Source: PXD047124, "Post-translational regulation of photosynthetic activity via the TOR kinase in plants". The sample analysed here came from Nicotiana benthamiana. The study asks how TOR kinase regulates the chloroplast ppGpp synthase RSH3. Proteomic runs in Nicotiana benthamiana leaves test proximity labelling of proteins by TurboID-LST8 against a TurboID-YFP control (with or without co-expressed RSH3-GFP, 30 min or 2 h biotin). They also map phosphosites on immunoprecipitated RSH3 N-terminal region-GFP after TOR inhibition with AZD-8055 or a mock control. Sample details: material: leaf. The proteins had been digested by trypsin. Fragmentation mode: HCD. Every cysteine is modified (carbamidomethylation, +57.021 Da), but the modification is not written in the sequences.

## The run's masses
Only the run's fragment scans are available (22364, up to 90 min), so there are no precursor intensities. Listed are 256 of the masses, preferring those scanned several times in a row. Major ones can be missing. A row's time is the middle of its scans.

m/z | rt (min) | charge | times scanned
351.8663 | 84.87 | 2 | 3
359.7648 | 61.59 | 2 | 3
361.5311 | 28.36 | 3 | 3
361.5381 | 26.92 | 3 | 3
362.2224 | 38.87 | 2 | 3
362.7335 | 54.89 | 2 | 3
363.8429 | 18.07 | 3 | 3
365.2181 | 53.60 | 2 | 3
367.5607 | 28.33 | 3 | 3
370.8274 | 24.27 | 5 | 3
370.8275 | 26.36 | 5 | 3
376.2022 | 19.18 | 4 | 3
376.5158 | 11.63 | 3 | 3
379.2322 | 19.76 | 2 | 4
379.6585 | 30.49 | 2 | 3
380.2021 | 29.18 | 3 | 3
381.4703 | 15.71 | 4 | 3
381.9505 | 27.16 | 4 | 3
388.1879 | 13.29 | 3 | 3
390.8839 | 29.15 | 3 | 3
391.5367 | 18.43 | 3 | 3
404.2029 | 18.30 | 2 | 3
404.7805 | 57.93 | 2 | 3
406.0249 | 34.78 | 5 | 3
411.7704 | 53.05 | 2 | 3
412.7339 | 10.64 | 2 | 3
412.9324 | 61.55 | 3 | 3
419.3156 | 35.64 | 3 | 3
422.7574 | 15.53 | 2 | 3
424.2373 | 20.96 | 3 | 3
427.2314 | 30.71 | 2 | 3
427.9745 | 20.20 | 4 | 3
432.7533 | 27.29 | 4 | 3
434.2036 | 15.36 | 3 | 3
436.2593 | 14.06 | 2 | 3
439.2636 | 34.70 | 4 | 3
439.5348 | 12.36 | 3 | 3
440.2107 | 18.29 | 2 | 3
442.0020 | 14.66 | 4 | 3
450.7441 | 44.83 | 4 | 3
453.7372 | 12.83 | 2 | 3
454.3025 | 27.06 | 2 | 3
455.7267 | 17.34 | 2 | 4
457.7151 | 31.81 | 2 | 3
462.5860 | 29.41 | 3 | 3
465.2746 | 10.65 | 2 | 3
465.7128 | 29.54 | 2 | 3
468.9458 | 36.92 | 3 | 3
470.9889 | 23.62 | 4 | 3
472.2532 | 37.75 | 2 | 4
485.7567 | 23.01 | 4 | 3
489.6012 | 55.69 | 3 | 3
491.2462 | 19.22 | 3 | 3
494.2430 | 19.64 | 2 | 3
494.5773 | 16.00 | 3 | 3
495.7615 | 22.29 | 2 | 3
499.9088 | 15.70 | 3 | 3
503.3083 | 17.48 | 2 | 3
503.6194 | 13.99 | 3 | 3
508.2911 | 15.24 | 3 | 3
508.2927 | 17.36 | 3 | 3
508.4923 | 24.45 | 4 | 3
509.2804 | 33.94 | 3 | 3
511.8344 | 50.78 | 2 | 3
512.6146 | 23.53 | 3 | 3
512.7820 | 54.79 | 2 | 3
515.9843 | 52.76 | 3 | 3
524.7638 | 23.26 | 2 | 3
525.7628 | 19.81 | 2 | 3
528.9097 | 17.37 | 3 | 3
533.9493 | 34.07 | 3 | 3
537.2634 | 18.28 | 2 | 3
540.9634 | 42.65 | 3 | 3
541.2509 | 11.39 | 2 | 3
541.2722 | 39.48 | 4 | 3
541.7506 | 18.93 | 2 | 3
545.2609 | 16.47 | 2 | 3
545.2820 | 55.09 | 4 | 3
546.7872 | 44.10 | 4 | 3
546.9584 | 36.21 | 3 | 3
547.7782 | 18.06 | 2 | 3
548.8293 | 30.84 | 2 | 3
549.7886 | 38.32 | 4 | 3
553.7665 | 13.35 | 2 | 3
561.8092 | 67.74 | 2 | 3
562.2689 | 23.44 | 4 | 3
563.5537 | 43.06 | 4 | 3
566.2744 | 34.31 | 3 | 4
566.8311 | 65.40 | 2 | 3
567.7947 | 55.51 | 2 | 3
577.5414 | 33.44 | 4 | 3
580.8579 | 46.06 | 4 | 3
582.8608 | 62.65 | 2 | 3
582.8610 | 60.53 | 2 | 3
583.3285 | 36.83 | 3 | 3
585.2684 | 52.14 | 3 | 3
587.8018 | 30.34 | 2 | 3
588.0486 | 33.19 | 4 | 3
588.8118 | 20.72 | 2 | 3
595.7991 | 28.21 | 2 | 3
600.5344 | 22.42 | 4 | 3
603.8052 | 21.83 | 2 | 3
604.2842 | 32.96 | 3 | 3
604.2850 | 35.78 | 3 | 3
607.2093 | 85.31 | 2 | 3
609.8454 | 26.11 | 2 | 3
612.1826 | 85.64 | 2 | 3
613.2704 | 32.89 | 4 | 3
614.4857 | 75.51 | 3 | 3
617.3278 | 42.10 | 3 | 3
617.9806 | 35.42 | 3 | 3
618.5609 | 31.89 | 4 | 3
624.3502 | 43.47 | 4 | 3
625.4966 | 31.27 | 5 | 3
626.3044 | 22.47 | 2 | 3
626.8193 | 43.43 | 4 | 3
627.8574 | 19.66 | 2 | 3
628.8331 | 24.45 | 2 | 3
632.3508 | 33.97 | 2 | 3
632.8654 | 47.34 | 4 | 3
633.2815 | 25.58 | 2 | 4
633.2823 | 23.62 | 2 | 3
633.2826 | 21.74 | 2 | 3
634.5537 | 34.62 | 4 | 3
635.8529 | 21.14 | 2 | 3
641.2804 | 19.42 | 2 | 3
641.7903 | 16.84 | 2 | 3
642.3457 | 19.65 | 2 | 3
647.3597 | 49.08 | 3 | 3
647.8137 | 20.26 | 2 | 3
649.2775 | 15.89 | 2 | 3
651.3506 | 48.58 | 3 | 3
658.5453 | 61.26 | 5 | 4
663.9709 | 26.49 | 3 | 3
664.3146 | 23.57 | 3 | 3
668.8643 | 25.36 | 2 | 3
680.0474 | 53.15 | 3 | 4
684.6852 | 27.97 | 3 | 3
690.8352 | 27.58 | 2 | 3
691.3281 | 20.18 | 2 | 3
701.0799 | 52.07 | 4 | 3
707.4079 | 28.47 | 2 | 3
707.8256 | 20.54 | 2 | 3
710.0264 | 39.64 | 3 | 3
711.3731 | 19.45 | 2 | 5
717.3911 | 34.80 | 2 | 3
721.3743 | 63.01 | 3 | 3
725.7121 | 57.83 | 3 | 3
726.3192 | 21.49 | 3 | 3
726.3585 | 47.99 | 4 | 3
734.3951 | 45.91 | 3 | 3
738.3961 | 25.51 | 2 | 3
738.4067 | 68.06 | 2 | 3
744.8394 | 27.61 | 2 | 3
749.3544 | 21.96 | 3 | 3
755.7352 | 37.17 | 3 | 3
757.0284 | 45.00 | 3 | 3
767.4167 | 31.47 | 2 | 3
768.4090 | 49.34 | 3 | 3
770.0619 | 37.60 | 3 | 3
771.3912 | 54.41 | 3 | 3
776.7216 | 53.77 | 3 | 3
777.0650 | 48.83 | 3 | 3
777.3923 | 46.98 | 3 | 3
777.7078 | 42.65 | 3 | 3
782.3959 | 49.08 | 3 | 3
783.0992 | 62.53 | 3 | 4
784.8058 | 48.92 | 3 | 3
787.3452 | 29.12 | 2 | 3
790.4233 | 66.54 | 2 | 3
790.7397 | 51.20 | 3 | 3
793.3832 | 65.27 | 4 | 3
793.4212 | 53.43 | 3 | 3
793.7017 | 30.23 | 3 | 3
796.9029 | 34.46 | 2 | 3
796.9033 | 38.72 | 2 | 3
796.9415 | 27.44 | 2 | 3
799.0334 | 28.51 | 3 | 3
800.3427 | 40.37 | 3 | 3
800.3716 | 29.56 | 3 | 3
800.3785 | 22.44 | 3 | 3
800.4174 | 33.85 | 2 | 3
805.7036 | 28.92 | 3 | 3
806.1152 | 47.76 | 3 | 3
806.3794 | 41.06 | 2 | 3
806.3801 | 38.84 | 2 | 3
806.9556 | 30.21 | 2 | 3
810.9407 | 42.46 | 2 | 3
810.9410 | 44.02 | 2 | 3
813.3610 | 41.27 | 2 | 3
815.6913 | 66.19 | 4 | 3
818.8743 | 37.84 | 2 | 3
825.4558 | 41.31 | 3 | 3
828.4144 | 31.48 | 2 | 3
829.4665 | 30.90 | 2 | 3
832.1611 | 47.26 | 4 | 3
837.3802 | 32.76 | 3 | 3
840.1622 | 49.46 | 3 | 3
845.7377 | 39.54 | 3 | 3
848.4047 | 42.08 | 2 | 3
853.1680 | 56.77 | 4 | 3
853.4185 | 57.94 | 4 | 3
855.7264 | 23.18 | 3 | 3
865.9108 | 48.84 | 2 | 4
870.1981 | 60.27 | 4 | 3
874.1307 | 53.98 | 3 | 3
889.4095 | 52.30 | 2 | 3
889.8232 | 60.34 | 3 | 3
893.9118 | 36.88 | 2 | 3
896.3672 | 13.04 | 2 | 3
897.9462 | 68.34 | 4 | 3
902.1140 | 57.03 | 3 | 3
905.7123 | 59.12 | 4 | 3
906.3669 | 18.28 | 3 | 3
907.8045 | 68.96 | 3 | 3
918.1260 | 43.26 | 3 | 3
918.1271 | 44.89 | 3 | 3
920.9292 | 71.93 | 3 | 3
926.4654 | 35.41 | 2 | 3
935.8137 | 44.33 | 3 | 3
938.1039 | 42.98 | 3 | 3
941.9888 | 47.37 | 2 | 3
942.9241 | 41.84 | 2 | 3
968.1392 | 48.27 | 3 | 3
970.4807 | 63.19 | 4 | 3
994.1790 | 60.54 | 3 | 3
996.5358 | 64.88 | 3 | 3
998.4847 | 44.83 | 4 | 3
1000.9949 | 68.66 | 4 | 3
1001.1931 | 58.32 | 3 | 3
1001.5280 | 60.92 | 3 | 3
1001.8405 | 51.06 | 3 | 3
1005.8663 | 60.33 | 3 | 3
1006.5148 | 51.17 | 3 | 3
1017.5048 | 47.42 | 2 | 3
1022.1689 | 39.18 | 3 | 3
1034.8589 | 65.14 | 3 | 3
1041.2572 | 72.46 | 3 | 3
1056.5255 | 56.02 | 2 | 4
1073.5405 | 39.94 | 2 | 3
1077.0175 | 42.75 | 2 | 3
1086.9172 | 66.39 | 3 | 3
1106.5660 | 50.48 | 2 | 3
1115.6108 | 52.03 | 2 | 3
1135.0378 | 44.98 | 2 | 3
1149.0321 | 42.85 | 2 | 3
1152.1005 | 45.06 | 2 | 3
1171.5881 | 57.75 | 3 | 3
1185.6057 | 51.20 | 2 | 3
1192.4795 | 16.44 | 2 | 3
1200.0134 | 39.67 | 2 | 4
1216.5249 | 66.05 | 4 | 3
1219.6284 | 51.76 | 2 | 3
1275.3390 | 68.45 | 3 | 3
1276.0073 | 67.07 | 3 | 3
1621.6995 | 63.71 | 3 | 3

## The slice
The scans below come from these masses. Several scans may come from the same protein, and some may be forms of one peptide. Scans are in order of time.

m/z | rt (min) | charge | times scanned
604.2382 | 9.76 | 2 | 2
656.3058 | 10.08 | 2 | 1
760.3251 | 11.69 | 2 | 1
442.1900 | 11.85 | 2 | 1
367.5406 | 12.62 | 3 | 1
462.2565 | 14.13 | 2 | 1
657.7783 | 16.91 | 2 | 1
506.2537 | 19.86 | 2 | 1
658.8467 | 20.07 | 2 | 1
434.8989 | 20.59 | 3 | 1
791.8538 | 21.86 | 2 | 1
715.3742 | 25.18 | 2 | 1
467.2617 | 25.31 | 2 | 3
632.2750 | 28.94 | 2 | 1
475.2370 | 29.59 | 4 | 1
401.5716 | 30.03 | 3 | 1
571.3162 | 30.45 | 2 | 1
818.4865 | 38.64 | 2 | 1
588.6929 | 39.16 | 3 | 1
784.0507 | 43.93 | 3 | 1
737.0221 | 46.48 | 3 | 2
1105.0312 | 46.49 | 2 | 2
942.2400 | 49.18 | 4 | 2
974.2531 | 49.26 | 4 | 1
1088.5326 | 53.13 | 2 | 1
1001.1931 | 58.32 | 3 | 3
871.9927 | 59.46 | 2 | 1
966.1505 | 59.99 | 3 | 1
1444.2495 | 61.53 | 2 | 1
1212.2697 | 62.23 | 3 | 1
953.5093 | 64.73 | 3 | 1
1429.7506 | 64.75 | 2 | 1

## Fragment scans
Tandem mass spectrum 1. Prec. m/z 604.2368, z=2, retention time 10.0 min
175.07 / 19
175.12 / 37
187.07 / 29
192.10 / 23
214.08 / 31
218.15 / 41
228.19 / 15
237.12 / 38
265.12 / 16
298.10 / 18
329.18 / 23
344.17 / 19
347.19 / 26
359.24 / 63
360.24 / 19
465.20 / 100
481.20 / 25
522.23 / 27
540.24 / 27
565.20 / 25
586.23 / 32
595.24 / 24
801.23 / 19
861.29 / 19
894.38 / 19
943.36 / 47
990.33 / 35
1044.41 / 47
What each peak is:
| m/z | ion |
|---|---|
| 218.15 | y2 +AK |
| 347.19 | y3 +E |
| 943.36 | y9 |
| 1044.41 | y10 +T |
| 265.12 | b2 +YT |
| 861.29 | b8 |
| 990.33 | b9 +E |
| 329.18 | y3-H2O |
| 237.12 | a2 |
| 595.24 | precursor-H2O++ |
Peptide call: YTGEGESDEAK, carrying a sodium ion in place of a proton (+21.982 Da) at an undetermined site, 0.35

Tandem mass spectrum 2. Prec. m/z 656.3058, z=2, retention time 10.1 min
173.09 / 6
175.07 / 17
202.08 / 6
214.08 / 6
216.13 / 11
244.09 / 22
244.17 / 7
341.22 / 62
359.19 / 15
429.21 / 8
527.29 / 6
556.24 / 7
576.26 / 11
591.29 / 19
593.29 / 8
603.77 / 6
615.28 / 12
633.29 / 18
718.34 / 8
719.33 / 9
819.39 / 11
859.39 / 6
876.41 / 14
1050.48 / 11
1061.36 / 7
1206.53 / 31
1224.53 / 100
What each peak is: no ion series assigned
Peptide call: unassigned

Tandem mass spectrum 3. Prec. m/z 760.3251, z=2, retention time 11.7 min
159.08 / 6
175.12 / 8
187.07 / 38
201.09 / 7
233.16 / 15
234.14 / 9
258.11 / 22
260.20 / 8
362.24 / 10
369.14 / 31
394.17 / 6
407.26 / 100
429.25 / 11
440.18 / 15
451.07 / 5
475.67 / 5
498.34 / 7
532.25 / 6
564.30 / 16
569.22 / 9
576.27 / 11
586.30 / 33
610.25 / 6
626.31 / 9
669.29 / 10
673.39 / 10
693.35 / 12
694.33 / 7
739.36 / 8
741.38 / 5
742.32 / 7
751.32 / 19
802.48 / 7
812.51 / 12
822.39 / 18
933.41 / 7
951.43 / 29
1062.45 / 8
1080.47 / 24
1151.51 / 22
What each peak is:
| m/z | ion |
|---|---|
| 234.14 | y2 +SK |
| 362.24 | y3 +K |
| 564.30 | y5 +SD |
| 693.35 | y6 +E |
| 822.39 | y7 +E |
| 951.43 | y8 +E |
| 1080.47 | y9 +E |
| 1151.51 | y10 +A |
| 576.27 | y10++ |
| 669.29 | y12++ +GE |
| 369.14 | b4 |
| 440.18 | b5 +A |
| 569.22 | b6 +E |
| 933.41 | y8-H2O |
| 1062.45 | y9-H2O |
| 751.32 | precursor-H2O++ |
| 159.08 | internal GE-CO |
| 187.07 | internal GE |
| 201.09 | internal EA |
| 258.11 | internal AGE |
Peptide call: (-17.03)-QAGEAEEEESDKSK, 0.99

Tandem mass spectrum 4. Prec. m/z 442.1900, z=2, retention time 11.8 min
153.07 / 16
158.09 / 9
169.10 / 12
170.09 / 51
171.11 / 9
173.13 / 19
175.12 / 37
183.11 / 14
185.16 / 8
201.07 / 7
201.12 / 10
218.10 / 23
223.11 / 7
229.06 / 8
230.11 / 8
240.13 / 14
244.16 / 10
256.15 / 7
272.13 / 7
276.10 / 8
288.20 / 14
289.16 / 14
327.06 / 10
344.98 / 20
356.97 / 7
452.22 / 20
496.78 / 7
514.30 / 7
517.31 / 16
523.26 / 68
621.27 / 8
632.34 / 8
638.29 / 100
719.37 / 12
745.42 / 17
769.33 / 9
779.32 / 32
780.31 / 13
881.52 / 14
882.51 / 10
What each peak is:
| m/z | ion |
|---|---|
| 175.12 | y1 +R |
| 289.16 | y2 +N |
| 452.22 | y3 +Y |
| 523.26 | y4 +A |
| 638.29 | y5 +D |
| 769.33 | y6 +M |
| 158.09 | y1-NH3 |
| 272.13 | y2-NH3 |
| 621.27 | y5-NH3 |
| 229.06 | b2-NH3 |
| 218.10 | a2 |
Peptide call: NMDAYNR, 0.99

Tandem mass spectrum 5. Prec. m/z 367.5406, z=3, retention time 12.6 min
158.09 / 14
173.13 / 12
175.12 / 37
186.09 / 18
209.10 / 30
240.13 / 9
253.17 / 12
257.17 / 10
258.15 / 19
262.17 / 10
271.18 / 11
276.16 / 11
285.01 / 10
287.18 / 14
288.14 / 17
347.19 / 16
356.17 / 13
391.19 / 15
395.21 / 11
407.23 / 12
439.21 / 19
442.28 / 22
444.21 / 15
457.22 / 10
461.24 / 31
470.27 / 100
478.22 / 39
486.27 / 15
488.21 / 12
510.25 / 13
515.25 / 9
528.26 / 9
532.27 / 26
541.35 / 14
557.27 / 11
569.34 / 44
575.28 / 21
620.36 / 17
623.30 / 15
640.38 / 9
What each peak is:
| m/z | ion |
|---|---|
| 276.16 | y2 +EK |
| 347.19 | y3 +A |
| 461.24 | y4 +N |
| 532.27 | y5 +A |
| 470.27 | b4 |
| 569.34 | b5 +V |
| 640.38 | b6 +A |
| 258.15 | y2-H2O |
| 444.21 | y4-NH3 |
| 515.25 | y5-NH3 |
| 253.17 | b2-NH3 |
| 442.28 | a4 |
| 541.35 | a5 |
Peptide call: LRAEVANAEK, 0.99

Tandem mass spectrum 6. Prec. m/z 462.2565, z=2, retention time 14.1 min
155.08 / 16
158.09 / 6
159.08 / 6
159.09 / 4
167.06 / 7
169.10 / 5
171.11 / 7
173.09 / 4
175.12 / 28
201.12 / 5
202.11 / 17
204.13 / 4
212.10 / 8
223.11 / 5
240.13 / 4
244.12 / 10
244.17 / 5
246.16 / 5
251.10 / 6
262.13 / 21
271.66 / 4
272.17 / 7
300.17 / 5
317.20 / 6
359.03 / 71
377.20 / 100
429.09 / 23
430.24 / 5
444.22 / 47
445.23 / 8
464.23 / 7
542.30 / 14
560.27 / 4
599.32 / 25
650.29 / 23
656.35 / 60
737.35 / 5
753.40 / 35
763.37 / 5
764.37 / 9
What each peak is:
| m/z | ion |
|---|---|
| 175.12 | y1 +R |
| 246.16 | y2 +A |
| 317.20 | y3 +A |
| 542.30 | y5 +PQ |
| 271.66 | y5++ |
| 599.32 | y6 +G |
| 300.17 | y6++ |
| 656.35 | y7 +G |
| 753.40 | y8 +P |
| 377.20 | y8++ |
| 171.11 | b2 +GL |
| 158.09 | y1-NH3 |
| 155.08 | internal PG |
| 212.10 | internal PGG |
Peptide call: GLPGGPQAAR, 0.99

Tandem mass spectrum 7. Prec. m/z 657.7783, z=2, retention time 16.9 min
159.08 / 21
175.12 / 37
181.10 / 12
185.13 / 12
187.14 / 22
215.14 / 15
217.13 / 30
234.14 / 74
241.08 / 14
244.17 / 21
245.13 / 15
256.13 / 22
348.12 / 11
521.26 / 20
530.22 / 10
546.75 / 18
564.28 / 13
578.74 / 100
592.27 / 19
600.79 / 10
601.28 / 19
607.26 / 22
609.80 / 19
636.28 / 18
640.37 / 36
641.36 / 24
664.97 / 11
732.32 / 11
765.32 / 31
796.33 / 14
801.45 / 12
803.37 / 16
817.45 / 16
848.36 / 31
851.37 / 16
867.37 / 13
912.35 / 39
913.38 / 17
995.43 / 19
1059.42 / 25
What each peak is:
| m/z | ion |
|---|---|
| 234.14 | y2 +SK |
| 521.26 | y5 +ATD |
| 636.28 | y6 +D |
| 765.32 | y7 +E |
| 912.35 | y8 +M(+15.99) |
| 1059.42 | y9 +F |
| 530.22 | y9++ |
| 578.74 | y10++ +P |
| 607.26 | y11++ +G |
| 159.08 | b2 +TG |
| 256.13 | b3 +P |
| 848.36 | y8-CH4SO |
| 995.43 | y9-CH4SO |
| 546.75 | y10-CH4SO++ |
| 217.13 | internal PF-CO |
| 245.13 | internal PF |
Peptide call: TGPFM(+15.99)EDATDSK, 0.99

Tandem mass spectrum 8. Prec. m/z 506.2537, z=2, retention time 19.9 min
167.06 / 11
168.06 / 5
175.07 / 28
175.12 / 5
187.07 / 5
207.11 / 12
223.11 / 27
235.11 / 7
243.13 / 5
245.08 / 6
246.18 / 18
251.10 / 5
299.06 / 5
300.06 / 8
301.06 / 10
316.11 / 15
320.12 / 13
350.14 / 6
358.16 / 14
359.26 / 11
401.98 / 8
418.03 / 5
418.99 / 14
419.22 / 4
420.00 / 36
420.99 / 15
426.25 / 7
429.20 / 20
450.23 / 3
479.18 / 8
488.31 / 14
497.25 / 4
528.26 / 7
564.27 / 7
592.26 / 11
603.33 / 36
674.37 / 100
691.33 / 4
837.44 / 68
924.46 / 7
What each peak is:
| m/z | ion |
|---|---|
| 246.18 | y2 +VK |
| 359.26 | y3 +L |
| 488.31 | y4 +E |
| 603.33 | y5 +D |
| 674.37 | y6 +A |
| 837.44 | y7 +Y |
| 419.22 | y7++ |
| 924.46 | y8 +S |
| 175.07 | b2 +SS |
| 320.12 | b3-H2O |
| 497.25 | precursor-H2O++ |
| 187.07 | internal AD |
| 207.11 | internal YA-CO |
| 223.11 | internal SY-CO |
| 235.11 | internal YA |
| 243.13 | internal EL |
| 245.08 | internal DE |
| 251.10 | internal SY |
| 316.11 | internal ADE |
| 350.14 | internal YAD |
| 358.16 | internal DEL |
| 429.20 | internal ADEL |
| 479.18 | internal YADE |
Peptide call: SSYADELVK, 0.99

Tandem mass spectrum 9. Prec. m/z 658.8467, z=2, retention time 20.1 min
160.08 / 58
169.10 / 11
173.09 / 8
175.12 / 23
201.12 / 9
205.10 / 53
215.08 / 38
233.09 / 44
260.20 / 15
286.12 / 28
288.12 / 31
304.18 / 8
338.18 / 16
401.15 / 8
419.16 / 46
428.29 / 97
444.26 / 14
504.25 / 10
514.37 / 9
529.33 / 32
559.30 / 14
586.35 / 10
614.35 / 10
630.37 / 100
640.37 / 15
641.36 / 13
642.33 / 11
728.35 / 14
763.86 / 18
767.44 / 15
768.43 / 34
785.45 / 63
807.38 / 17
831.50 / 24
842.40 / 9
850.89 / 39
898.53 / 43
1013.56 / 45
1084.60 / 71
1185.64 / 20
What each peak is:
| m/z | ion |
|---|---|
| 260.20 | y2 +IK |
| 428.29 | y4 +PA |
| 529.33 | y5 +T |
| 785.45 | y7 +QQ |
| 898.53 | y8 +I |
| 1013.56 | y9 +D |
| 1084.60 | y10 +A |
| 1185.64 | y11 +T |
| 233.09 | b2 +MT |
| 419.16 | b4 +AD |
| 767.44 | y7-H2O |
| 768.43 | y7-NH3 |
| 215.08 | b2-H2O |
| 286.12 | b3-H2O |
| 401.15 | b4-H2O |
| 205.10 | a2 |
| 169.10 | internal PA |
| 173.09 | internal TA |
| 288.12 | internal TAD |
Peptide call: MTADIQQTPAIK, 0.99

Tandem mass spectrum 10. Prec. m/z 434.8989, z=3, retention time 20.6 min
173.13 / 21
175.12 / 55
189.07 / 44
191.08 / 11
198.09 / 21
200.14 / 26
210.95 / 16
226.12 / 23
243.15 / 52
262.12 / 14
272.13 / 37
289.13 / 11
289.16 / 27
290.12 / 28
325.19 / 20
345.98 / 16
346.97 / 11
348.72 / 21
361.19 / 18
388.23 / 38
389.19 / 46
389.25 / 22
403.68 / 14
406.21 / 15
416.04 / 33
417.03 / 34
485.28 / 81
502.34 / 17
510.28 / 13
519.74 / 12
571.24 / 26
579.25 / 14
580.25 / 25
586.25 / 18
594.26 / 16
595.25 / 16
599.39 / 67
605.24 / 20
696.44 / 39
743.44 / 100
What each peak is: no ion series assigned
Peptide call: no peptide assigned

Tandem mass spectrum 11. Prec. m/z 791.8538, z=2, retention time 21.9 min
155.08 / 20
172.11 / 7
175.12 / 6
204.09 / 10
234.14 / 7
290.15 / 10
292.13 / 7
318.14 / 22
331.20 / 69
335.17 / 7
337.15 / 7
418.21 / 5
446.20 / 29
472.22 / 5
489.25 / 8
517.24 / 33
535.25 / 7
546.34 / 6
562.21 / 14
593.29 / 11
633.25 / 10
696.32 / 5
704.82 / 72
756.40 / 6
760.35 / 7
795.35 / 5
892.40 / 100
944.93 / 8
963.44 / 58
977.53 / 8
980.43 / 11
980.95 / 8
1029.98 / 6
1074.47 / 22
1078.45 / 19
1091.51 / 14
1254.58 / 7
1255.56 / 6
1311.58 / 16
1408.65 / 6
What each peak is:
| m/z | ion |
|---|---|
| 234.14 | y2 +SK |
| 331.20 | y3 +P |
| 593.29 | y5 +FD |
| 795.35 | y7 +SD |
| 892.40 | y8 +P |
| 963.44 | y9 +A |
| 1311.58 | y12 +GYQ |
| 704.82 | y13++ +P |
| 1074.47 | y10-NH3 |
| 155.08 | internal PG |
| 292.13 | internal YQ |
| 318.14 | internal PGY |
| 446.20 | internal PGYQ |
| 517.24 | internal PGYQA |
| 562.21 | internal PSDFD |
Peptide call: SSPGYQAPSDFDPSK, 0.99

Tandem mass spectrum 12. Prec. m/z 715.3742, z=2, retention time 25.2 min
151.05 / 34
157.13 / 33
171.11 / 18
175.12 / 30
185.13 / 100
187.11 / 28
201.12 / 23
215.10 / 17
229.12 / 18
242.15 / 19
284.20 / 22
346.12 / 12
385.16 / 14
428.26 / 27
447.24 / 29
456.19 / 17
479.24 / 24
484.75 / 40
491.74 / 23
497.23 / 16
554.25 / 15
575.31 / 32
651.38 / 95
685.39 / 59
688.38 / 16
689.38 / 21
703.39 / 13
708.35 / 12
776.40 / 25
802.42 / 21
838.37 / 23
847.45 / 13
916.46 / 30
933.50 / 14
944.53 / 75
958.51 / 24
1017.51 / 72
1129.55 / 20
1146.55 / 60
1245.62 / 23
What each peak is:
| m/z | ion |
|---|---|
| 447.24 | y3 +NWK |
| 688.38 | y5 +IQ |
| 802.42 | y6 +N |
| 916.46 | y7 +N |
| 1017.51 | y8 +T |
| 1146.55 | y9 +E |
| 1245.62 | y10 +V |
| 185.13 | b2 +LA |
| 284.20 | b3 +V |
| 157.13 | a2 |
Peptide call: LAVETNNIQNWK, 0.90; alternatively LAVETNNLQNWK, 0.05
I/L variants: identical fragment masses.

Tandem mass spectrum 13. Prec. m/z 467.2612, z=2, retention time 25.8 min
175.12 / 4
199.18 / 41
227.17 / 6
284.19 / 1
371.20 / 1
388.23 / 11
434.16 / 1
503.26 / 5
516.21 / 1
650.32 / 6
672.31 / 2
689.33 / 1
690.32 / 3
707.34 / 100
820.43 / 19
What each peak is:
| m/z | ion |
|---|---|
| 175.12 | y1 +R |
| 388.23 | y3 +NV |
| 503.26 | y4 +D |
| 650.32 | y5 +F |
| 707.34 | y6 +G |
| 820.43 | y7 +I |
| 227.17 | b2 +II |
| 284.19 | b3 +G |
| 371.20 | y3-NH3 |
| 689.33 | y6-H2O |
| 690.32 | y6-NH3 |
| 199.18 | a2 |
| 434.16 | internal GFDN |
Peptide call: IIGFDNVR, 0.99

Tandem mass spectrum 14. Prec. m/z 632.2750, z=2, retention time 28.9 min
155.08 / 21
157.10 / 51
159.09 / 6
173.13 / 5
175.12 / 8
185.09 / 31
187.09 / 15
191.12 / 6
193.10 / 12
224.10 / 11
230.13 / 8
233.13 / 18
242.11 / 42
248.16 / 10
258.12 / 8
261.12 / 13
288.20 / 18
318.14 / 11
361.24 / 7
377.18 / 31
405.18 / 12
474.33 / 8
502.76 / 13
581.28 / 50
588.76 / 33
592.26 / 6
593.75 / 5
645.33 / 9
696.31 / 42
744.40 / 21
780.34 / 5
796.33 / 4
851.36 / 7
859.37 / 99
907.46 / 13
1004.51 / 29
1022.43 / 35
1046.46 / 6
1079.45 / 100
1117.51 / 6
What each peak is:
| m/z | ion |
|---|---|
| 581.28 | y4 |
| 696.31 | y5 +D |
| 859.37 | y6 +Y |
| 1022.43 | y7 +Y |
| 1079.45 | y8 +G |
| 588.76 | y9++ +P |
| 185.09 | b2 +SP |
| 242.11 | b3 +G |
| 405.18 | b4 +Y |
| 187.09 | y1-H2O |
| 224.10 | b3-H2O |
| 157.10 | a2 |
| 377.18 | a4 |
| 155.08 | internal PG |
| 318.14 | internal PGY |
| 159.09 | immonium W |
Peptide call: SPGYYDGRYW, 0.99

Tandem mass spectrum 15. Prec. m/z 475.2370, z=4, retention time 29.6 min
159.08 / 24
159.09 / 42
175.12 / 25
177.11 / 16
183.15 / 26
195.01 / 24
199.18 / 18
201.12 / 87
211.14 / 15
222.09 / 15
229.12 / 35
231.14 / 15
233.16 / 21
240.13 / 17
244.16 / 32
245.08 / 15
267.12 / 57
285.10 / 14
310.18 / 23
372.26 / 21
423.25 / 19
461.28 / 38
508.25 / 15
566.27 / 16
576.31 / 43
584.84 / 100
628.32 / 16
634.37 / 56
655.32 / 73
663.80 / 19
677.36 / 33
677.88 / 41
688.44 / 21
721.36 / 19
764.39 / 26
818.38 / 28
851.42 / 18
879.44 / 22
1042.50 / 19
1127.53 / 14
What each peak is:
| m/z | ion |
|---|---|
| 461.28 | y4 |
| 231.14 | y4++ |
| 576.31 | y5 +D |
| 677.36 | y6 +T |
| 764.39 | y7 +S |
| 851.42 | y8 +S |
| 1127.53 | y10 +EF |
| 628.32 | y11++ +K |
| 721.36 | y12++ +W |
| 229.12 | b2 +VE |
| 201.12 | a2 |
| 159.09 | immonium W |
Peptide call: VEDLWKEFSSTDSARK, 0.99

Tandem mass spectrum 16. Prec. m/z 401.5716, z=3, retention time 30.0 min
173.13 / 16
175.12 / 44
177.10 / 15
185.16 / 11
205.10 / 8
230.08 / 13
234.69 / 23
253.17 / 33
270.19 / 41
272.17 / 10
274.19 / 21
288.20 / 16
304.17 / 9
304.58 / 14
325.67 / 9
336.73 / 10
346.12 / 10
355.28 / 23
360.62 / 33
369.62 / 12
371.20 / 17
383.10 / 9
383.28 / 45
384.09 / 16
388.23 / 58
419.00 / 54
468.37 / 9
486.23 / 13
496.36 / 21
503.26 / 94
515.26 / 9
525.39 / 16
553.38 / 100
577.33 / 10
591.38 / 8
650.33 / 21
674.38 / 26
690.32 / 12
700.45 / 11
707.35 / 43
Against scan 13, the neutral mass is about 269.19 Da heavier. Recurring here: that scan's y1, y3, y4, y5 and y6. Moved by the same mass: scan 13's b2 to 496.36 (b4 here), b3 to 553.38 (b5 here).
What each peak is:
| m/z | ion |
|---|---|
| 175.12 | y1 +R |
| 274.19 | y2 +V |
| 388.23 | y3 +N |
| 503.26 | y4 +D |
| 650.33 | y5 +F |
| 325.67 | y5++ |
| 707.35 | y6 +G |
| 270.19 | b2 +IR |
| 383.28 | b3 +I |
| 496.36 | b4 +I |
| 553.38 | b5 +G |
| 700.45 | b6 +F |
| 371.20 | y3-NH3 |
| 486.23 | y4-NH3 |
| 690.32 | y6-NH3 |
| 253.17 | b2-NH3 |
| 355.28 | a3 |
| 468.37 | a4 |
| 525.39 | a5 |
| 177.10 | internal GF-CO |
| 205.10 | internal GF |
| 230.08 | internal DN |
Peptide call: IRIIGFDNVR, 0.99

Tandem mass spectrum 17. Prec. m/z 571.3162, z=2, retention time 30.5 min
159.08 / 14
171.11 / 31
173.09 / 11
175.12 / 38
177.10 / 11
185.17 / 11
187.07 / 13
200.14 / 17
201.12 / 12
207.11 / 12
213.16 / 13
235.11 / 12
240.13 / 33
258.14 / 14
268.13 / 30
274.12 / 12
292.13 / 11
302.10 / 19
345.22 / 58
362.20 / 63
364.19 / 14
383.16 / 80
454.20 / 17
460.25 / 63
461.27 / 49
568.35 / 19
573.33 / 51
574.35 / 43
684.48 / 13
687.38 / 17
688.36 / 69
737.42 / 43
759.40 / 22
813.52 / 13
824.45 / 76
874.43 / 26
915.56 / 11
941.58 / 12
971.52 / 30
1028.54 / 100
What each peak is:
| m/z | ion |
|---|---|
| 362.20 | y3 +SQK |
| 461.27 | y4 +V |
| 574.35 | y5 +L |
| 737.42 | y6 +Y |
| 824.45 | y7 +S |
| 971.52 | y8 +F |
| 1028.54 | y9 +G |
| 171.11 | b2 +IG |
| 258.14 | y2-NH3 |
| 274.12 | internal GFS-H2O |
| 292.13 | internal GFS |
| 364.19 | internal SYL |
Peptide call: IGFSYLVSQK, 0.99

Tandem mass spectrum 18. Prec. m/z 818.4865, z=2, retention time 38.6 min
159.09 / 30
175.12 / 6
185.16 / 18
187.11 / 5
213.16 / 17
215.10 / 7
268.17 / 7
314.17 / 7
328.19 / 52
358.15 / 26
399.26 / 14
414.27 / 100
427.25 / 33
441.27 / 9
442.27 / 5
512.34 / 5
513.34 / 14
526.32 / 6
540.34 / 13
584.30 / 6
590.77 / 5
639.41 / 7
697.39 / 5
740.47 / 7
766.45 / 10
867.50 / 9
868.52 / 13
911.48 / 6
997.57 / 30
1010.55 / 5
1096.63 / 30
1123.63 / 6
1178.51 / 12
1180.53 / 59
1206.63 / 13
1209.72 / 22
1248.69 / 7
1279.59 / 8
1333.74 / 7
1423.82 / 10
What each peak is:
| m/z | ion |
|---|---|
| 414.27 | y4 |
| 513.34 | y5 +V |
| 740.47 | y7 +NI |
| 868.52 | y8 +Q |
| 997.57 | y9 +E |
| 1096.63 | y10 +V |
| 1209.72 | y11 +L |
| 1423.82 | y13 +DV |
| 213.16 | b2 +IV |
| 328.19 | b3 +D |
| 427.25 | b4 +V |
| 540.34 | b5 +L |
| 639.41 | b6 +V |
| 1010.55 | b9 +EQN |
| 1123.63 | b10 +I |
| 185.16 | a2 |
| 399.26 | a4 |
| 512.34 | a5 |
| 187.11 | internal VD-CO |
| 215.10 | internal VD |
| 268.17 | internal PGI |
| 314.17 | internal VDV |
| 441.27 | internal VLVE |
Peptide call: IVDVLVEQNIVPGIK, 0.99

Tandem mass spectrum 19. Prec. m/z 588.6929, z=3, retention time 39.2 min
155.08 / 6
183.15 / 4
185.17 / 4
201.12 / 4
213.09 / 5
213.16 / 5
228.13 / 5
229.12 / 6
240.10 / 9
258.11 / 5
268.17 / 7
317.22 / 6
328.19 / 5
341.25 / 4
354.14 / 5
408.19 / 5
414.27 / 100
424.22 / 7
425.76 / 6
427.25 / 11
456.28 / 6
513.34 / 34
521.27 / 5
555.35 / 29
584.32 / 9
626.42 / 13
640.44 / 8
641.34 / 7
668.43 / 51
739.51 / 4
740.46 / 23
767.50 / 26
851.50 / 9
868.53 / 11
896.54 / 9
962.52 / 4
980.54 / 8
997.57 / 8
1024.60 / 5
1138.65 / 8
Against scan 18, this peptide measures about 128.10 Da heavier. Shared peaks include that scan's y4, y5, y7, y8 and y9. Moved by the same mass: scan 18's b2 to 341.25 (b3 here), b3 to 456.28 (b4 here), b4 to 555.35 (b5 here), b5 to 668.43 (b6 here), b6 to 767.50 (b7 here).
What each peak is:
| m/z | ion |
|---|---|
| 317.22 | y3 +GIK |
| 414.27 | y4 +P |
| 513.34 | y5 +V |
| 626.42 | y6 +I |
| 740.46 | y7 +N |
| 868.53 | y8 +Q |
| 997.57 | y9 +E |
| 341.25 | b3 +KIV |
| 456.28 | b4 +D |
| 555.35 | b5 +V |
| 668.43 | b6 +L |
| 767.50 | b7 +V |
| 896.54 | b8 +E |
| 1024.60 | b9 +Q |
| 1138.65 | b10 +N |
| 851.50 | y8-NH3 |
| 980.54 | y9-NH3 |
| 640.44 | a6 |
| 739.51 | a7 |
| 155.08 | internal PG |
| 185.17 | internal IV-CO |
| 201.12 | internal VE-CO |
| 213.16 | internal IV |
| 228.13 | internal NI |
| 229.12 | internal VE |
| 240.10 | internal EQ-H2O |
| 258.11 | internal EQ |
| 268.17 | internal PGI |
| 328.19 | internal IVD |
| 427.25 | internal IVDV |
Peptide call: KIVDVLVEQNIVPGIK, 0.99

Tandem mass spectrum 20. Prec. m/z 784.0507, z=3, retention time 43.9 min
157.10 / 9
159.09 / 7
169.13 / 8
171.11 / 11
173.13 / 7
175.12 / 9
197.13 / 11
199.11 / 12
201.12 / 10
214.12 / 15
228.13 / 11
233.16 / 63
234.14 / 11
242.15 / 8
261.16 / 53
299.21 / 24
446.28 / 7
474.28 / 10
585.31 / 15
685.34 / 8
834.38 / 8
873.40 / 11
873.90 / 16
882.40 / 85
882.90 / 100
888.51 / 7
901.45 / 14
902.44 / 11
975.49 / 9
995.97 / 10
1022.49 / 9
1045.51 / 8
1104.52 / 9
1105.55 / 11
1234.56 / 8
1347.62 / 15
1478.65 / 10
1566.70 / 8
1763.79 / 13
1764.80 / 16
What each peak is:
| m/z | ion |
|---|---|
| 234.14 | y2 +SK |
| 585.31 | y5 +GFF |
| 1104.52 | y9 |
| 1347.62 | y11 +NE |
| 1478.65 | y12 +M |
| 1763.79 | y15 +PTS |
| 882.40 | y15++ |
| 995.97 | y18++ +GGI |
| 1045.51 | y19++ +V |
| 261.16 | b2 +IF |
| 474.28 | b5 +VGG |
| 873.40 | y15-H2O++ |
| 873.90 | y15-NH3++ |
| 233.16 | a2 |
| 446.28 | a5 |
| 157.10 | internal VG |
| 171.11 | internal GI |
| 199.11 | internal PT |
| 214.12 | internal VGG |
| 228.13 | internal GGI |
| 882.90 | y15++ iso1 |
| 1764.80 | y15 iso1 |
Peptide call: IFVGGIPTSMNEDEFKGFFSK, 0.90

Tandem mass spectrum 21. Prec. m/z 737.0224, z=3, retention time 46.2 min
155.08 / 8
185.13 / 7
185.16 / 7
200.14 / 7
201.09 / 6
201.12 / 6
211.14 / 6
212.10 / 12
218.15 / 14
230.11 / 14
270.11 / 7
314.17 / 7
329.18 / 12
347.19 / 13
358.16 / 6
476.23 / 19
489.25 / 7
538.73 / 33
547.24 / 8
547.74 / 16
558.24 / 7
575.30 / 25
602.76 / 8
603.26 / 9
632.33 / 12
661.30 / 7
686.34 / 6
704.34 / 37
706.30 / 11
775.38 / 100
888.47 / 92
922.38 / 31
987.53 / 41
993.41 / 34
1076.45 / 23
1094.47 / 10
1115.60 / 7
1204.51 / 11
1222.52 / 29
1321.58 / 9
What each peak is:
| m/z | ion |
|---|---|
| 218.15 | y2 +AK |
| 347.19 | y3 +E |
| 476.23 | y4 +E |
| 575.30 | y5 +V |
| 704.34 | y6 +E |
| 775.38 | y7 +A |
| 888.47 | y8 +L |
| 987.53 | y9 +V |
| 211.14 | b2 +LP |
| 489.25 | b4 +MF |
| 706.30 | b6 +GC |
| 922.38 | b8 +TD |
| 993.41 | b9 +A |
| 1094.47 | b10 +T |
| 1222.52 | b11 +Q |
| 1321.58 | b12 +V |
| 200.14 | y2-H2O |
| 201.12 | y2-NH3 |
| 329.18 | y3-H2O |
| 686.34 | y6-H2O |
| 1076.45 | b10-H2O |
| 1204.51 | b11-H2O |
| 185.13 | internal LA |
| 201.09 | internal AE |
| 212.10 | internal TQ-H2O |
| 230.11 | internal TQ |
| 314.17 | internal LAE |
| 358.16 | internal EVE |
Peptide call: LPMFGCTDATQVLAEVEEAK, 0.98

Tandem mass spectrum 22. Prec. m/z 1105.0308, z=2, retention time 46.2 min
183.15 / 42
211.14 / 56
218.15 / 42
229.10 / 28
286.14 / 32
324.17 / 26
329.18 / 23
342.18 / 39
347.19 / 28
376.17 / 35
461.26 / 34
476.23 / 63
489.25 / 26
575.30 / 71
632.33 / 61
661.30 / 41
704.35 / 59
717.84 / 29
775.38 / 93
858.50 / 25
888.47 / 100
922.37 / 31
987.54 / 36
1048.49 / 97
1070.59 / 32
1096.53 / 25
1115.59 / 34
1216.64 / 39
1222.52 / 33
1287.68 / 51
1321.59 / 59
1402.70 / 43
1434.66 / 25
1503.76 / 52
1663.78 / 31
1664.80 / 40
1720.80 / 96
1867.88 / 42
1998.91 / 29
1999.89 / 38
Same neutral mass as scan 21, at another charge and at about the same time. Recurring here: that scan's y2, y3, y4, y5, y6, y7, y8 and y9.
What each peak is:
| m/z | ion |
|---|---|
| 218.15 | y2 +AK |
| 347.19 | y3 +E |
| 476.23 | y4 +E |
| 575.30 | y5 +V |
| 704.35 | y6 +E |
| 775.38 | y7 +A |
| 888.47 | y8 +L |
| 987.54 | y9 +V |
| 1115.59 | y10 +Q |
| 1216.64 | y11 +T |
| 1287.68 | y12 +A |
| 1402.70 | y13 +D |
| 1503.76 | y14 +T |
| 1663.78 | y15 +C |
| 1720.80 | y16 +G |
| 1867.88 | y17 +F |
| 1998.91 | y18 +M |
| 1048.49 | y19++ +P |
| 211.14 | b2 +LP |
| 342.18 | b3 +M |
| 489.25 | b4 +F |
| 922.37 | b8 |
| 1222.52 | b11 +ATQ |
| 1321.59 | b12 +V |
| 329.18 | y3-H2O |
| 324.17 | b3-H2O |
| 183.15 | a2 |
| 461.26 | a4 |
| 229.10 | internal PM |
| 376.17 | internal PMF |
| 1664.80 | y15 iso1 |
Peptide call: LPMFGCTDATQVLAEVEEAK, 0.99

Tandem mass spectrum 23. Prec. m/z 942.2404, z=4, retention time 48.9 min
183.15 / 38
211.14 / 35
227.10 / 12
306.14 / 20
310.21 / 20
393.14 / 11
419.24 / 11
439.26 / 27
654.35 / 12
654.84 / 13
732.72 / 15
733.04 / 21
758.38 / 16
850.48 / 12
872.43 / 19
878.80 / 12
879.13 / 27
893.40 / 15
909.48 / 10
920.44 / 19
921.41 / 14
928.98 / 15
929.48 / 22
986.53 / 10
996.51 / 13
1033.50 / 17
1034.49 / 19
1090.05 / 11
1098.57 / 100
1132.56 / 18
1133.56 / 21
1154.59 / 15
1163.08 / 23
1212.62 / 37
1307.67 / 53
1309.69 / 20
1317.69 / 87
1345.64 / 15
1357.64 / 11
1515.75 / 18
What each peak is:
| m/z | ion |
|---|---|
| 850.48 | y7 |
| 1515.75 | y13 |
| 758.38 | y13++ |
| 872.43 | y15++ +LD |
| 928.98 | y16++ +L |
| 1098.57 | y19++ +PEI |
| 732.72 | y19+++ |
| 1163.08 | y20++ +E |
| 1212.62 | y21++ +V |
| 1317.69 | y23++ +PI |
| 878.80 | y23+++ |
| 306.14 | b3 +YAA |
| 419.24 | b4 +I |
| 1033.50 | b10 |
| 1132.56 | b11 +V |
| 1090.05 | y19-NH3++ |
| 1154.59 | y20-NH3++ |
| 183.15 | internal PI-CO |
| 211.14 | internal PI |
| 227.10 | internal EP |
| 310.21 | internal LVP |
| 439.26 | internal PIVE |
| 879.13 | y23+++ iso1 |
| 929.48 | y16++ iso1 |
Peptide call: YAAISQDNGLVPIVEPEILLDGEHNIDRTFEVAK, 0.90

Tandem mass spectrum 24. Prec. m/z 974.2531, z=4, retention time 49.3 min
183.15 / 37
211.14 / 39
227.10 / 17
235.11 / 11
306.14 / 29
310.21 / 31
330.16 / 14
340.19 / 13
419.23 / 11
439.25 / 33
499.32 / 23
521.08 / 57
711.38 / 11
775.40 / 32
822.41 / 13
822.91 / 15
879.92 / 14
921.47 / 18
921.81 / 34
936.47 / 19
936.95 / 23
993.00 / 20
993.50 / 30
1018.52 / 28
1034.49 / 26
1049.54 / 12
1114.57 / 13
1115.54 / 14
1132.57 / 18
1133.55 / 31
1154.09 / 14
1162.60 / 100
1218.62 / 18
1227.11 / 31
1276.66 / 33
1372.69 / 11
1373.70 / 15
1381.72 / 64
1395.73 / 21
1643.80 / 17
What each peak is:
| m/z | ion |
|---|---|
| 1643.80 | y14 |
| 822.41 | y14++ |
| 879.92 | y15++ +D |
| 936.47 | y16++ +L |
| 993.00 | y17++ +L |
| 1049.54 | y18++ +I |
| 1162.60 | y20++ +PE |
| 775.40 | y20+++ |
| 1227.11 | y21++ +E |
| 1276.66 | y22++ +V |
| 1381.72 | y24++ +PI |
| 921.47 | y24+++ |
| 235.11 | b2 +YA |
| 306.14 | b3 +A |
| 419.23 | b4 +I |
| 1132.57 | b11 |
| 1154.09 | y20-NH3++ |
| 1218.62 | y21-NH3++ |
| 1372.69 | y24-H2O++ |
| 1114.57 | b11-H2O |
| 1115.54 | b11-NH3 |
| 183.15 | internal PI-CO |
| 211.14 | internal PI |
| 227.10 | internal EP |
| 310.21 | internal LVP |
| 340.19 | internal PEI |
| 439.25 | internal PIVE |
| 822.91 | y14++ iso1 |
| 921.81 | y24+++ iso1 |
| 993.50 | y17++ iso1 |
Peptide call: YAAISQDNGLVPIVEPEILLDGEHNIDRTFEVAQK, 0.90

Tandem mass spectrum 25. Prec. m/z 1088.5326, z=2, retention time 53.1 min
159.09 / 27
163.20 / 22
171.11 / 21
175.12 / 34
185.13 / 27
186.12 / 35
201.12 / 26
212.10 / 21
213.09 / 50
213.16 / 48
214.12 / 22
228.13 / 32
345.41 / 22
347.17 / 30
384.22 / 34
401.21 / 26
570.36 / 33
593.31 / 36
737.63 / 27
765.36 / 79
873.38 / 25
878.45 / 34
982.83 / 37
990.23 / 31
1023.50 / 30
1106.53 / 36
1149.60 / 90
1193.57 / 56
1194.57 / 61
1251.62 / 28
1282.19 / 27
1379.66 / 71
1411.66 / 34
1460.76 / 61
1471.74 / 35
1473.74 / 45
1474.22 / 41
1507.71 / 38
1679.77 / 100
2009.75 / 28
What each peak is:
| m/z | ion |
|---|---|
| 175.12 | y1 +R |
| 347.17 | y3 +GD |
| 593.31 | y5 +FV |
| 765.36 | y7 +GD |
| 878.45 | y8 +L |
| 1106.53 | y10 +DL |
| 1193.57 | y11 +S |
| 1379.66 | y12 +W |
| 1507.71 | y13 +Q |
| 1679.77 | y15 +GD |
| 213.16 | b2 +IV |
| 384.22 | b4 +GN |
| 1023.50 | y19-NH3++ |
| 171.11 | internal IG |
| 228.13 | internal NI |
| 159.09 | immonium W |
| 1194.57 | y11 iso1 |
Peptide call: IVGNIGDQWSDLLGDFVGDR, 0.99

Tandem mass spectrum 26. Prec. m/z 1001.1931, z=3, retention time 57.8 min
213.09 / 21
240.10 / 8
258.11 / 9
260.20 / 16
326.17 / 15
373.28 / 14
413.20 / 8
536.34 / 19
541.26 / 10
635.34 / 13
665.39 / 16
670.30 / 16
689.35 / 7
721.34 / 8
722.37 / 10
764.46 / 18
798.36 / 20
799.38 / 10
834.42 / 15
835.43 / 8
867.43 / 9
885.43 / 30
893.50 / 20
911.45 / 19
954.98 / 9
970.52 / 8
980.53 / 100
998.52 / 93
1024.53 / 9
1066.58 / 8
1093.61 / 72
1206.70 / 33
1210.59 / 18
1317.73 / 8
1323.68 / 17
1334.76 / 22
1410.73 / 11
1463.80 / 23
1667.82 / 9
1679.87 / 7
What each peak is:
| m/z | ion |
|---|---|
| 260.20 | y2 +LK |
| 373.28 | y3 +L |
| 536.34 | y4 +Y |
| 665.39 | y5 +E |
| 764.46 | y6 +V |
| 893.50 | y7 +E |
| 980.53 | y8 +S |
| 1093.61 | y9 +L |
| 1206.70 | y10 +L |
| 1334.76 | y11 +Q |
| 1463.80 | y12 +E |
| 635.34 | b5 |
| 722.37 | b6 +S |
| 885.43 | b7 +Y |
| 998.52 | b8 +L |
| 1210.59 | b10 +PD |
| 1323.68 | b11 +L |
| 1410.73 | b12 +S |
| 1667.82 | b14 +QE |
| 834.42 | b14++ |
| 954.98 | b16++ +QL |
| 1317.73 | y11-NH3 |
| 867.43 | b7-H2O |
| 970.52 | a8 |
| 213.09 | internal PD |
| 240.10 | internal QE-H2O |
| 258.11 | internal QE |
| 326.17 | internal LPD |
| 413.20 | internal PDLS |
| 541.26 | internal PDLSQ |
| 670.30 | internal PDLSQE |
Peptide call: KYETLSYLPDLSQEQLLSEVEYLLK, 0.99

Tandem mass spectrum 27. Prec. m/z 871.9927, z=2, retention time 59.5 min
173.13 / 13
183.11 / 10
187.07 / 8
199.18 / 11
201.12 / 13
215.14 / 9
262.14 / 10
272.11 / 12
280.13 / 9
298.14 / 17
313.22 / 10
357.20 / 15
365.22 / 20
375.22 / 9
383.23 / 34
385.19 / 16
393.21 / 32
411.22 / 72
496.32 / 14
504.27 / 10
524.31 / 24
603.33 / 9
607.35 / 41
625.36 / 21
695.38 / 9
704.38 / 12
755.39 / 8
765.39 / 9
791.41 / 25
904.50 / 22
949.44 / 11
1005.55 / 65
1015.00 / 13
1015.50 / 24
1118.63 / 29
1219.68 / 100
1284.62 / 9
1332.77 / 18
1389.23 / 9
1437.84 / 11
What each peak is:
| m/z | ion |
|---|---|
| 262.14 | y2 +DK |
| 375.22 | y3 +L |
| 504.27 | y4 +E |
| 603.33 | y5 +V |
| 704.38 | y6 +T |
| 791.41 | y7 +S |
| 904.50 | y8 +L |
| 1005.55 | y9 +T |
| 1118.63 | y10 +I |
| 1219.68 | y11 +T |
| 1332.77 | y12 +I |
| 298.14 | b3 +(-17.03)-QVS |
| 411.22 | b4 +L |
| 524.31 | b5 +I |
| 625.36 | b6 +T |
| 280.13 | b3-H2O |
| 393.21 | b4-H2O |
| 607.35 | b6-H2O |
| 183.11 | a2 |
| 383.23 | a4 |
| 496.32 | a5 |
| 173.13 | internal SL-CO |
| 201.12 | internal SL |
| 215.14 | internal IT |
Peptide call: (-17.03)-QVSLITITLSTVELDK, 0.99

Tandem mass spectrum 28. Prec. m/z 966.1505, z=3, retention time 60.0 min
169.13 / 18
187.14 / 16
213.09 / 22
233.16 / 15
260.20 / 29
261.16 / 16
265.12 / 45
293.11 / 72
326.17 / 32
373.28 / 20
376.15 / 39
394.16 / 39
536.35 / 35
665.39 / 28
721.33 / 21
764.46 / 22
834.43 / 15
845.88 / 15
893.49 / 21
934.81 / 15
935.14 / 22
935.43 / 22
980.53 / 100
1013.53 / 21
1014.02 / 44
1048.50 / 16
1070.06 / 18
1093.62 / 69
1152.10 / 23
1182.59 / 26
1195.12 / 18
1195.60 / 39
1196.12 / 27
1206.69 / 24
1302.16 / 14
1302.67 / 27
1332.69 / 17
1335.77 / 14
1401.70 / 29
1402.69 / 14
What each peak is:
| m/z | ion |
|---|---|
| 260.20 | y2 +LK |
| 373.28 | y3 +L |
| 187.14 | y3++ |
| 536.35 | y4 +Y |
| 665.39 | y5 +E |
| 1014.02 | y17++ |
| 1152.10 | y19++ +YL |
| 1302.67 | y22++ +TLS |
| 293.11 | b2 +YE |
| 394.16 | b3 +T |
| 1195.60 | b10 |
| 376.15 | b3-H2O |
| 265.12 | a2 |
| 213.09 | internal PD |
| 326.17 | internal LPD |
Peptide call: YETLSYLPDLSVEQLLSEIEYLLK + a calcium ion in place of two protons (+37.947 Da) (site open), 0.40

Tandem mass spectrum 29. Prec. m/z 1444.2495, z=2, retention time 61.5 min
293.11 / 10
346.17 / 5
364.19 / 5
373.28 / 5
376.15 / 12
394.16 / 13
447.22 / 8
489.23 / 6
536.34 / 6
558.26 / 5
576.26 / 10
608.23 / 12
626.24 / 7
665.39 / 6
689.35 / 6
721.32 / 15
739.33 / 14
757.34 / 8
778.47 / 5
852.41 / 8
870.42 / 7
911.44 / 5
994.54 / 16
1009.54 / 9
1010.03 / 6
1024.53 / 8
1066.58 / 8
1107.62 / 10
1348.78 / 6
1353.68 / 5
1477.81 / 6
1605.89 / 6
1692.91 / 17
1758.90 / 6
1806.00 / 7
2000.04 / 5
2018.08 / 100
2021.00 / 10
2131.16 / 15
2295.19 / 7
What each peak is:
| m/z | ion |
|---|---|
| 373.28 | y3 +LLK |
| 536.34 | y4 +Y |
| 665.39 | y5 +E |
| 994.54 | y8 +SE(+14.02)V |
| 1107.62 | y9 +L |
| 1348.78 | y11 +QL |
| 1477.81 | y12 +E |
| 1605.89 | y13 +Q |
| 1692.91 | y14 +S |
| 1806.00 | y15 +L |
| 2018.08 | y17 +PD |
| 1009.54 | y17++ |
| 2131.16 | y18 +L |
| 293.11 | b2 +YE |
| 394.16 | b3 +T |
| 757.34 | b6 +LSY |
| 870.42 | b7 +L |
| 2000.04 | y17-H2O |
| 376.15 | b3-H2O |
| 489.23 | b4-H2O |
| 576.26 | b5-H2O |
| 739.33 | b6-H2O |
| 852.41 | b7-H2O |
| 346.17 | internal LSY-H2O |
| 364.19 | internal LSY |
Peptide call: YETLSYLPDLSQEQLLSE(+14.02)VEYLLK, 0.35; alternatively YETLSYLPDLSQEQLLSEVE(+14.02)YLLK, 0.30
Localization is not certain.

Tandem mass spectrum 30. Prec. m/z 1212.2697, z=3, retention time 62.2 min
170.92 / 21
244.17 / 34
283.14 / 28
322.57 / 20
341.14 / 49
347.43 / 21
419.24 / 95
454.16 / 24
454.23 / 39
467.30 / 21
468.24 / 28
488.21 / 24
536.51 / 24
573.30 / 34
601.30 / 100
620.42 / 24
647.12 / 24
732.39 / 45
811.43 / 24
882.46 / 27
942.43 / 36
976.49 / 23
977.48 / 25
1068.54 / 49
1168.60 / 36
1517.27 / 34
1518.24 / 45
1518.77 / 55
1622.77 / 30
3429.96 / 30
What each peak is:
| m/z | ion |
|---|---|
| 419.24 | y3 +PFR |
| 976.49 | y9 |
| 1622.77 | y15 |
| 942.43 | b9 |
| 1168.60 | b11 +LL |
Peptide call: IDPTAPESMLLMPSDVLLSFDGVDIANDGTVPFR picked at isotope +2, 0.60

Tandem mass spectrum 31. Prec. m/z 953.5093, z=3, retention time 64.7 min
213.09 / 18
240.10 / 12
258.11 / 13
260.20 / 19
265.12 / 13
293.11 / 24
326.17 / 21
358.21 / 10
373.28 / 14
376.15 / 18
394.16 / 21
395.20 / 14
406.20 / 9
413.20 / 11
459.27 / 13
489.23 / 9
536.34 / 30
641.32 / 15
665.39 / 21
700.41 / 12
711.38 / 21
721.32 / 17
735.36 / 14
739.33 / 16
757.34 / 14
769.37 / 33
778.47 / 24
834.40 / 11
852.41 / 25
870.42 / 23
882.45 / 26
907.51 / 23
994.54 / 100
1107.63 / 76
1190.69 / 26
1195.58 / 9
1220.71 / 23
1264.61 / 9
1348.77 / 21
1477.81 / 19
What each peak is:
| m/z | ion |
|---|---|
| 260.20 | y2 +LK |
| 373.28 | y3 +L |
| 536.34 | y4 +Y |
| 665.39 | y5 +E |
| 778.47 | y6 +I |
| 907.51 | y7 +E |
| 994.54 | y8 +S |
| 1107.63 | y9 +L |
| 1220.71 | y10 +L |
| 1348.77 | y11 +Q |
| 1477.81 | y12 +E |
| 293.11 | b2 +YE |
| 394.16 | b3 +T |
| 757.34 | b6 +LSY |
| 870.42 | b7 +L |
| 1195.58 | b10 +PDL |
| 376.15 | b3-H2O |
| 489.23 | b4-H2O |
| 739.33 | b6-H2O |
| 852.41 | b7-H2O |
| 1264.61 | b11-H2O |
| 265.12 | a2 |
| 213.09 | internal PD |
| 240.10 | internal EQ-H2O |
| 258.11 | internal EQ |
| 326.17 | internal LPD |
| 406.20 | internal IEY |
| 413.20 | internal PDLS |
| 641.32 | internal PDLSVE |
Peptide call: YETLSYLPDLSVEQLLSEIEYLLK, 0.90

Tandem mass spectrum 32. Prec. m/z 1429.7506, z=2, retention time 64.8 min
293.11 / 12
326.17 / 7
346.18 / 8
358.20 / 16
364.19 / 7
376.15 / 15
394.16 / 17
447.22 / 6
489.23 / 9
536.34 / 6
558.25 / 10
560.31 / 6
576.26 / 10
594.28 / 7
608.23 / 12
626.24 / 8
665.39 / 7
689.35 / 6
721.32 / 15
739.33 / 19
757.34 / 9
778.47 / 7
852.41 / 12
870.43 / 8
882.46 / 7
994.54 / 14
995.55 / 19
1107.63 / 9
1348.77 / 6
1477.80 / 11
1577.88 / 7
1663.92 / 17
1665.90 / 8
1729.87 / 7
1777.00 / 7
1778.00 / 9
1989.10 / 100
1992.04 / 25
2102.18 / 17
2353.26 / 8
The same neutral mass as scan 31, in a different charge state and at about the same time. The peaks in common include that scan's b6, b7, y4, y5, y6, y8, y9 and y11.
What each peak is:
| m/z | ion |
|---|---|
| 536.34 | y4 |
| 665.39 | y5 +E |
| 778.47 | y6 +I |
| 994.54 | y8 +SE |
| 1107.63 | y9 +L |
| 1348.77 | y11 +QL |
| 1663.92 | y14 +SVE |
| 1777.00 | y15 +L |
| 1989.10 | y17 +PD |
| 2102.18 | y18 +L |
| 293.11 | b2 +YE |
| 394.16 | b3 +T |
| 594.28 | b5 +LS |
| 757.34 | b6 +Y |
| 870.43 | b7 +L |
| 376.15 | b3-H2O |
| 489.23 | b4-H2O |
| 576.26 | b5-H2O |
| 739.33 | b6-H2O |
| 852.41 | b7-H2O |
| 326.17 | internal LPD |
| 346.18 | internal LSY-H2O |
| 364.19 | internal LSY |
| 1778.00 | y15 iso1 |
Peptide call: YETLSYLPDLSVEQLLSEIEYLLK, 0.99

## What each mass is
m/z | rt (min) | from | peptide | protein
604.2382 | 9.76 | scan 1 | YTGEGESDEAK + a sodium ion in place of a proton (+21.982 Da) (site open) (only a guess) | a variant or close relative of Fructose-bisphosphate aldolase (A0A1U7XN34), if the peptide is right
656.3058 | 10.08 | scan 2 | unlabelled | -
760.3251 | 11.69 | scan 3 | (-17.03)-QAGEAEEEESDKSK | HMG1/2-like protein (A0A1U7Y5H2)
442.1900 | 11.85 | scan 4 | NMDAYNR | HMG1/2-like protein (A0A1U7Y5H2)
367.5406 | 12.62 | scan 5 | LRAEVANAEK | Protein FLX-like 1 (A0A1U7WJ63)
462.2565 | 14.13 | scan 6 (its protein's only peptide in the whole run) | GLPGGPQAAR | Uncharacterized protein LOC104236561 (A0A1U7XPD9) (rests on one peptide)
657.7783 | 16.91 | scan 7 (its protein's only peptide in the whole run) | TGPFM(+15.99)EDATDSK | Lipoxygenase homology domain-containing protein 1-like (A0A1U7VDW1) (rests on one peptide)
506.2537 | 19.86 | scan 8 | SSYADELVK | Fructose-bisphosphate aldolase (A0A1U7XN34)
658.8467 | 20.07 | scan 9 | MTADIQQTPAIK | Protein FLX-like 1 (A0A1U7WJ63)
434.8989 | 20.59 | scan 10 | unlabelled | -
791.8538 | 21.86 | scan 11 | SSPGYQAPSDFDPSK | Protein argonaute 18-like (A0A1U7XWG2)
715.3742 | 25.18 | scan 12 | LAVETNNIQNWK | Acid phosphatase 1-like (A0A1U7XZQ3)
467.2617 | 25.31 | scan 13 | IIGFDNVR | RBCS1 (or a close relative)
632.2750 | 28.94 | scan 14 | SPGYYDGRYW | RBCS1 (or a close relative)
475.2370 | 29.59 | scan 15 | VEDLWKEFSSTDSARK | Nucleolar protein 5-2 (A0A1S4BZK0)
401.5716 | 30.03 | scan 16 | IRIIGFDNVR | RBCS1 (or a close relative)
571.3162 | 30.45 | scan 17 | IGFSYLVSQK | Protease Do-like 9 (A0A1U7XTB3)
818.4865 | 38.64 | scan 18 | IVDVLVEQNIVPGIK | a variant or close relative of Fructose-bisphosphate aldolase (A0A1U7XN34)
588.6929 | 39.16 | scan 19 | KIVDVLVEQNIVPGIK | a variant or close relative of Fructose-bisphosphate aldolase (A0A1U7XN34)
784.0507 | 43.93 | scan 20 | IFVGGIPTSMNEDEFKGFFSK | GTBP1
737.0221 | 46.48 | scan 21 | LPMFGCTDATQVLAEVEEAK | RBCS1 (or a close relative)
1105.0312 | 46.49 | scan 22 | LPMFGCTDATQVLAEVEEAK | RBCS1 (or a close relative)
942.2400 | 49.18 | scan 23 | YAAISQDNGLVPIVEPEILLDGEHNIDRTFEVAK | a variant or close relative of Fructose-bisphosphate aldolase (A0A1U7XN34)
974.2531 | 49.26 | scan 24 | YAAISQDNGLVPIVEPEILLDGEHNIDRTFEVAQK | Fructose-bisphosphate aldolase (A0A1U7XN34)
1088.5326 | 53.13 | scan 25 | IVGNIGDQWSDLLGDFVGDR | Acid phosphatase 1-like (A0A1U7XZQ3)
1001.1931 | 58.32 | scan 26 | KYETLSYLPDLSQEQLLSEVEYLLK | RBCS1
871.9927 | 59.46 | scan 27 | (-17.03)-QVSLITITLSTVELDK | Protein argonaute 18-like (A0A1U7XWG2)
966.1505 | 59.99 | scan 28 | YETLSYLPDLSVEQLLSEIEYLLK + a calcium ion in place of two protons (+37.947 Da) (site open) (only a guess) | a variant or close relative of RBCS1, if the peptide is right
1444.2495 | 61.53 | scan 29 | YETLSYLPDLSQEQLLSE(+14.02)VEYLLK (only a guess) | RBCS1, if the peptide is right
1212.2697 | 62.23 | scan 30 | IDPTAPESMLLMPSDVLLSFDGVDIANDGTVPFR picked at isotope +2 (uncertain) | Protease Do-like 9 (A0A1U7XTB3), if the peptide is right
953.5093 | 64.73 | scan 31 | YETLSYLPDLSVEQLLSEIEYLLK | a variant or close relative of RBCS1
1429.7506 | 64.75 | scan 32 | YETLSYLPDLSVEQLLSEIEYLLK | a variant or close relative of RBCS1

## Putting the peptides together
- Scans 3 and 4: 2 peptides of HMG1/2-like protein (LOC104240841, A0A1U7Y5H2, Nicotiana sylvestris). These scans cover residues 100-106 and 108-121 of its 138 residues.
- Scans 5 and 9: 2 peptides of Protein FLX-like 1 (LOC104226908, A0A1U7WJ63, Nicotiana sylvestris). These scans cover residues 176-187 and 235-244 of its 319 residues.
- Scans 8, 18, 19, 23 and 24: 5 peptides of Fructose-bisphosphate aldolase (LOC104238386, A0A1U7XN34, Nicotiana sylvestris) or of its close relatives. Scan 1 may belong here too.
- Scans 11 and 27: 2 peptides of Protein argonaute 18-like (LOC104240764, A0A1U7XWG2, Nicotiana sylvestris). These scans cover residues 105-135 of its 274 residues.
- Scans 12 and 25: 2 peptides of Acid phosphatase 1-like (LOC104241878, A0A1U7XZQ3, Nicotiana sylvestris). These scans cover residues 53-64 and 230-249 of its 261 residues.
- Scans 13, 14, 16, 21, 22, 26, 31 and 32: 6 peptides of Ribulose bisphosphate carboxylase small subunit, chloroplastic 1 (RBCS1, P69250, Nicotiana sylvestris) or of its close relatives. Scans 28 and 29 may belong here too.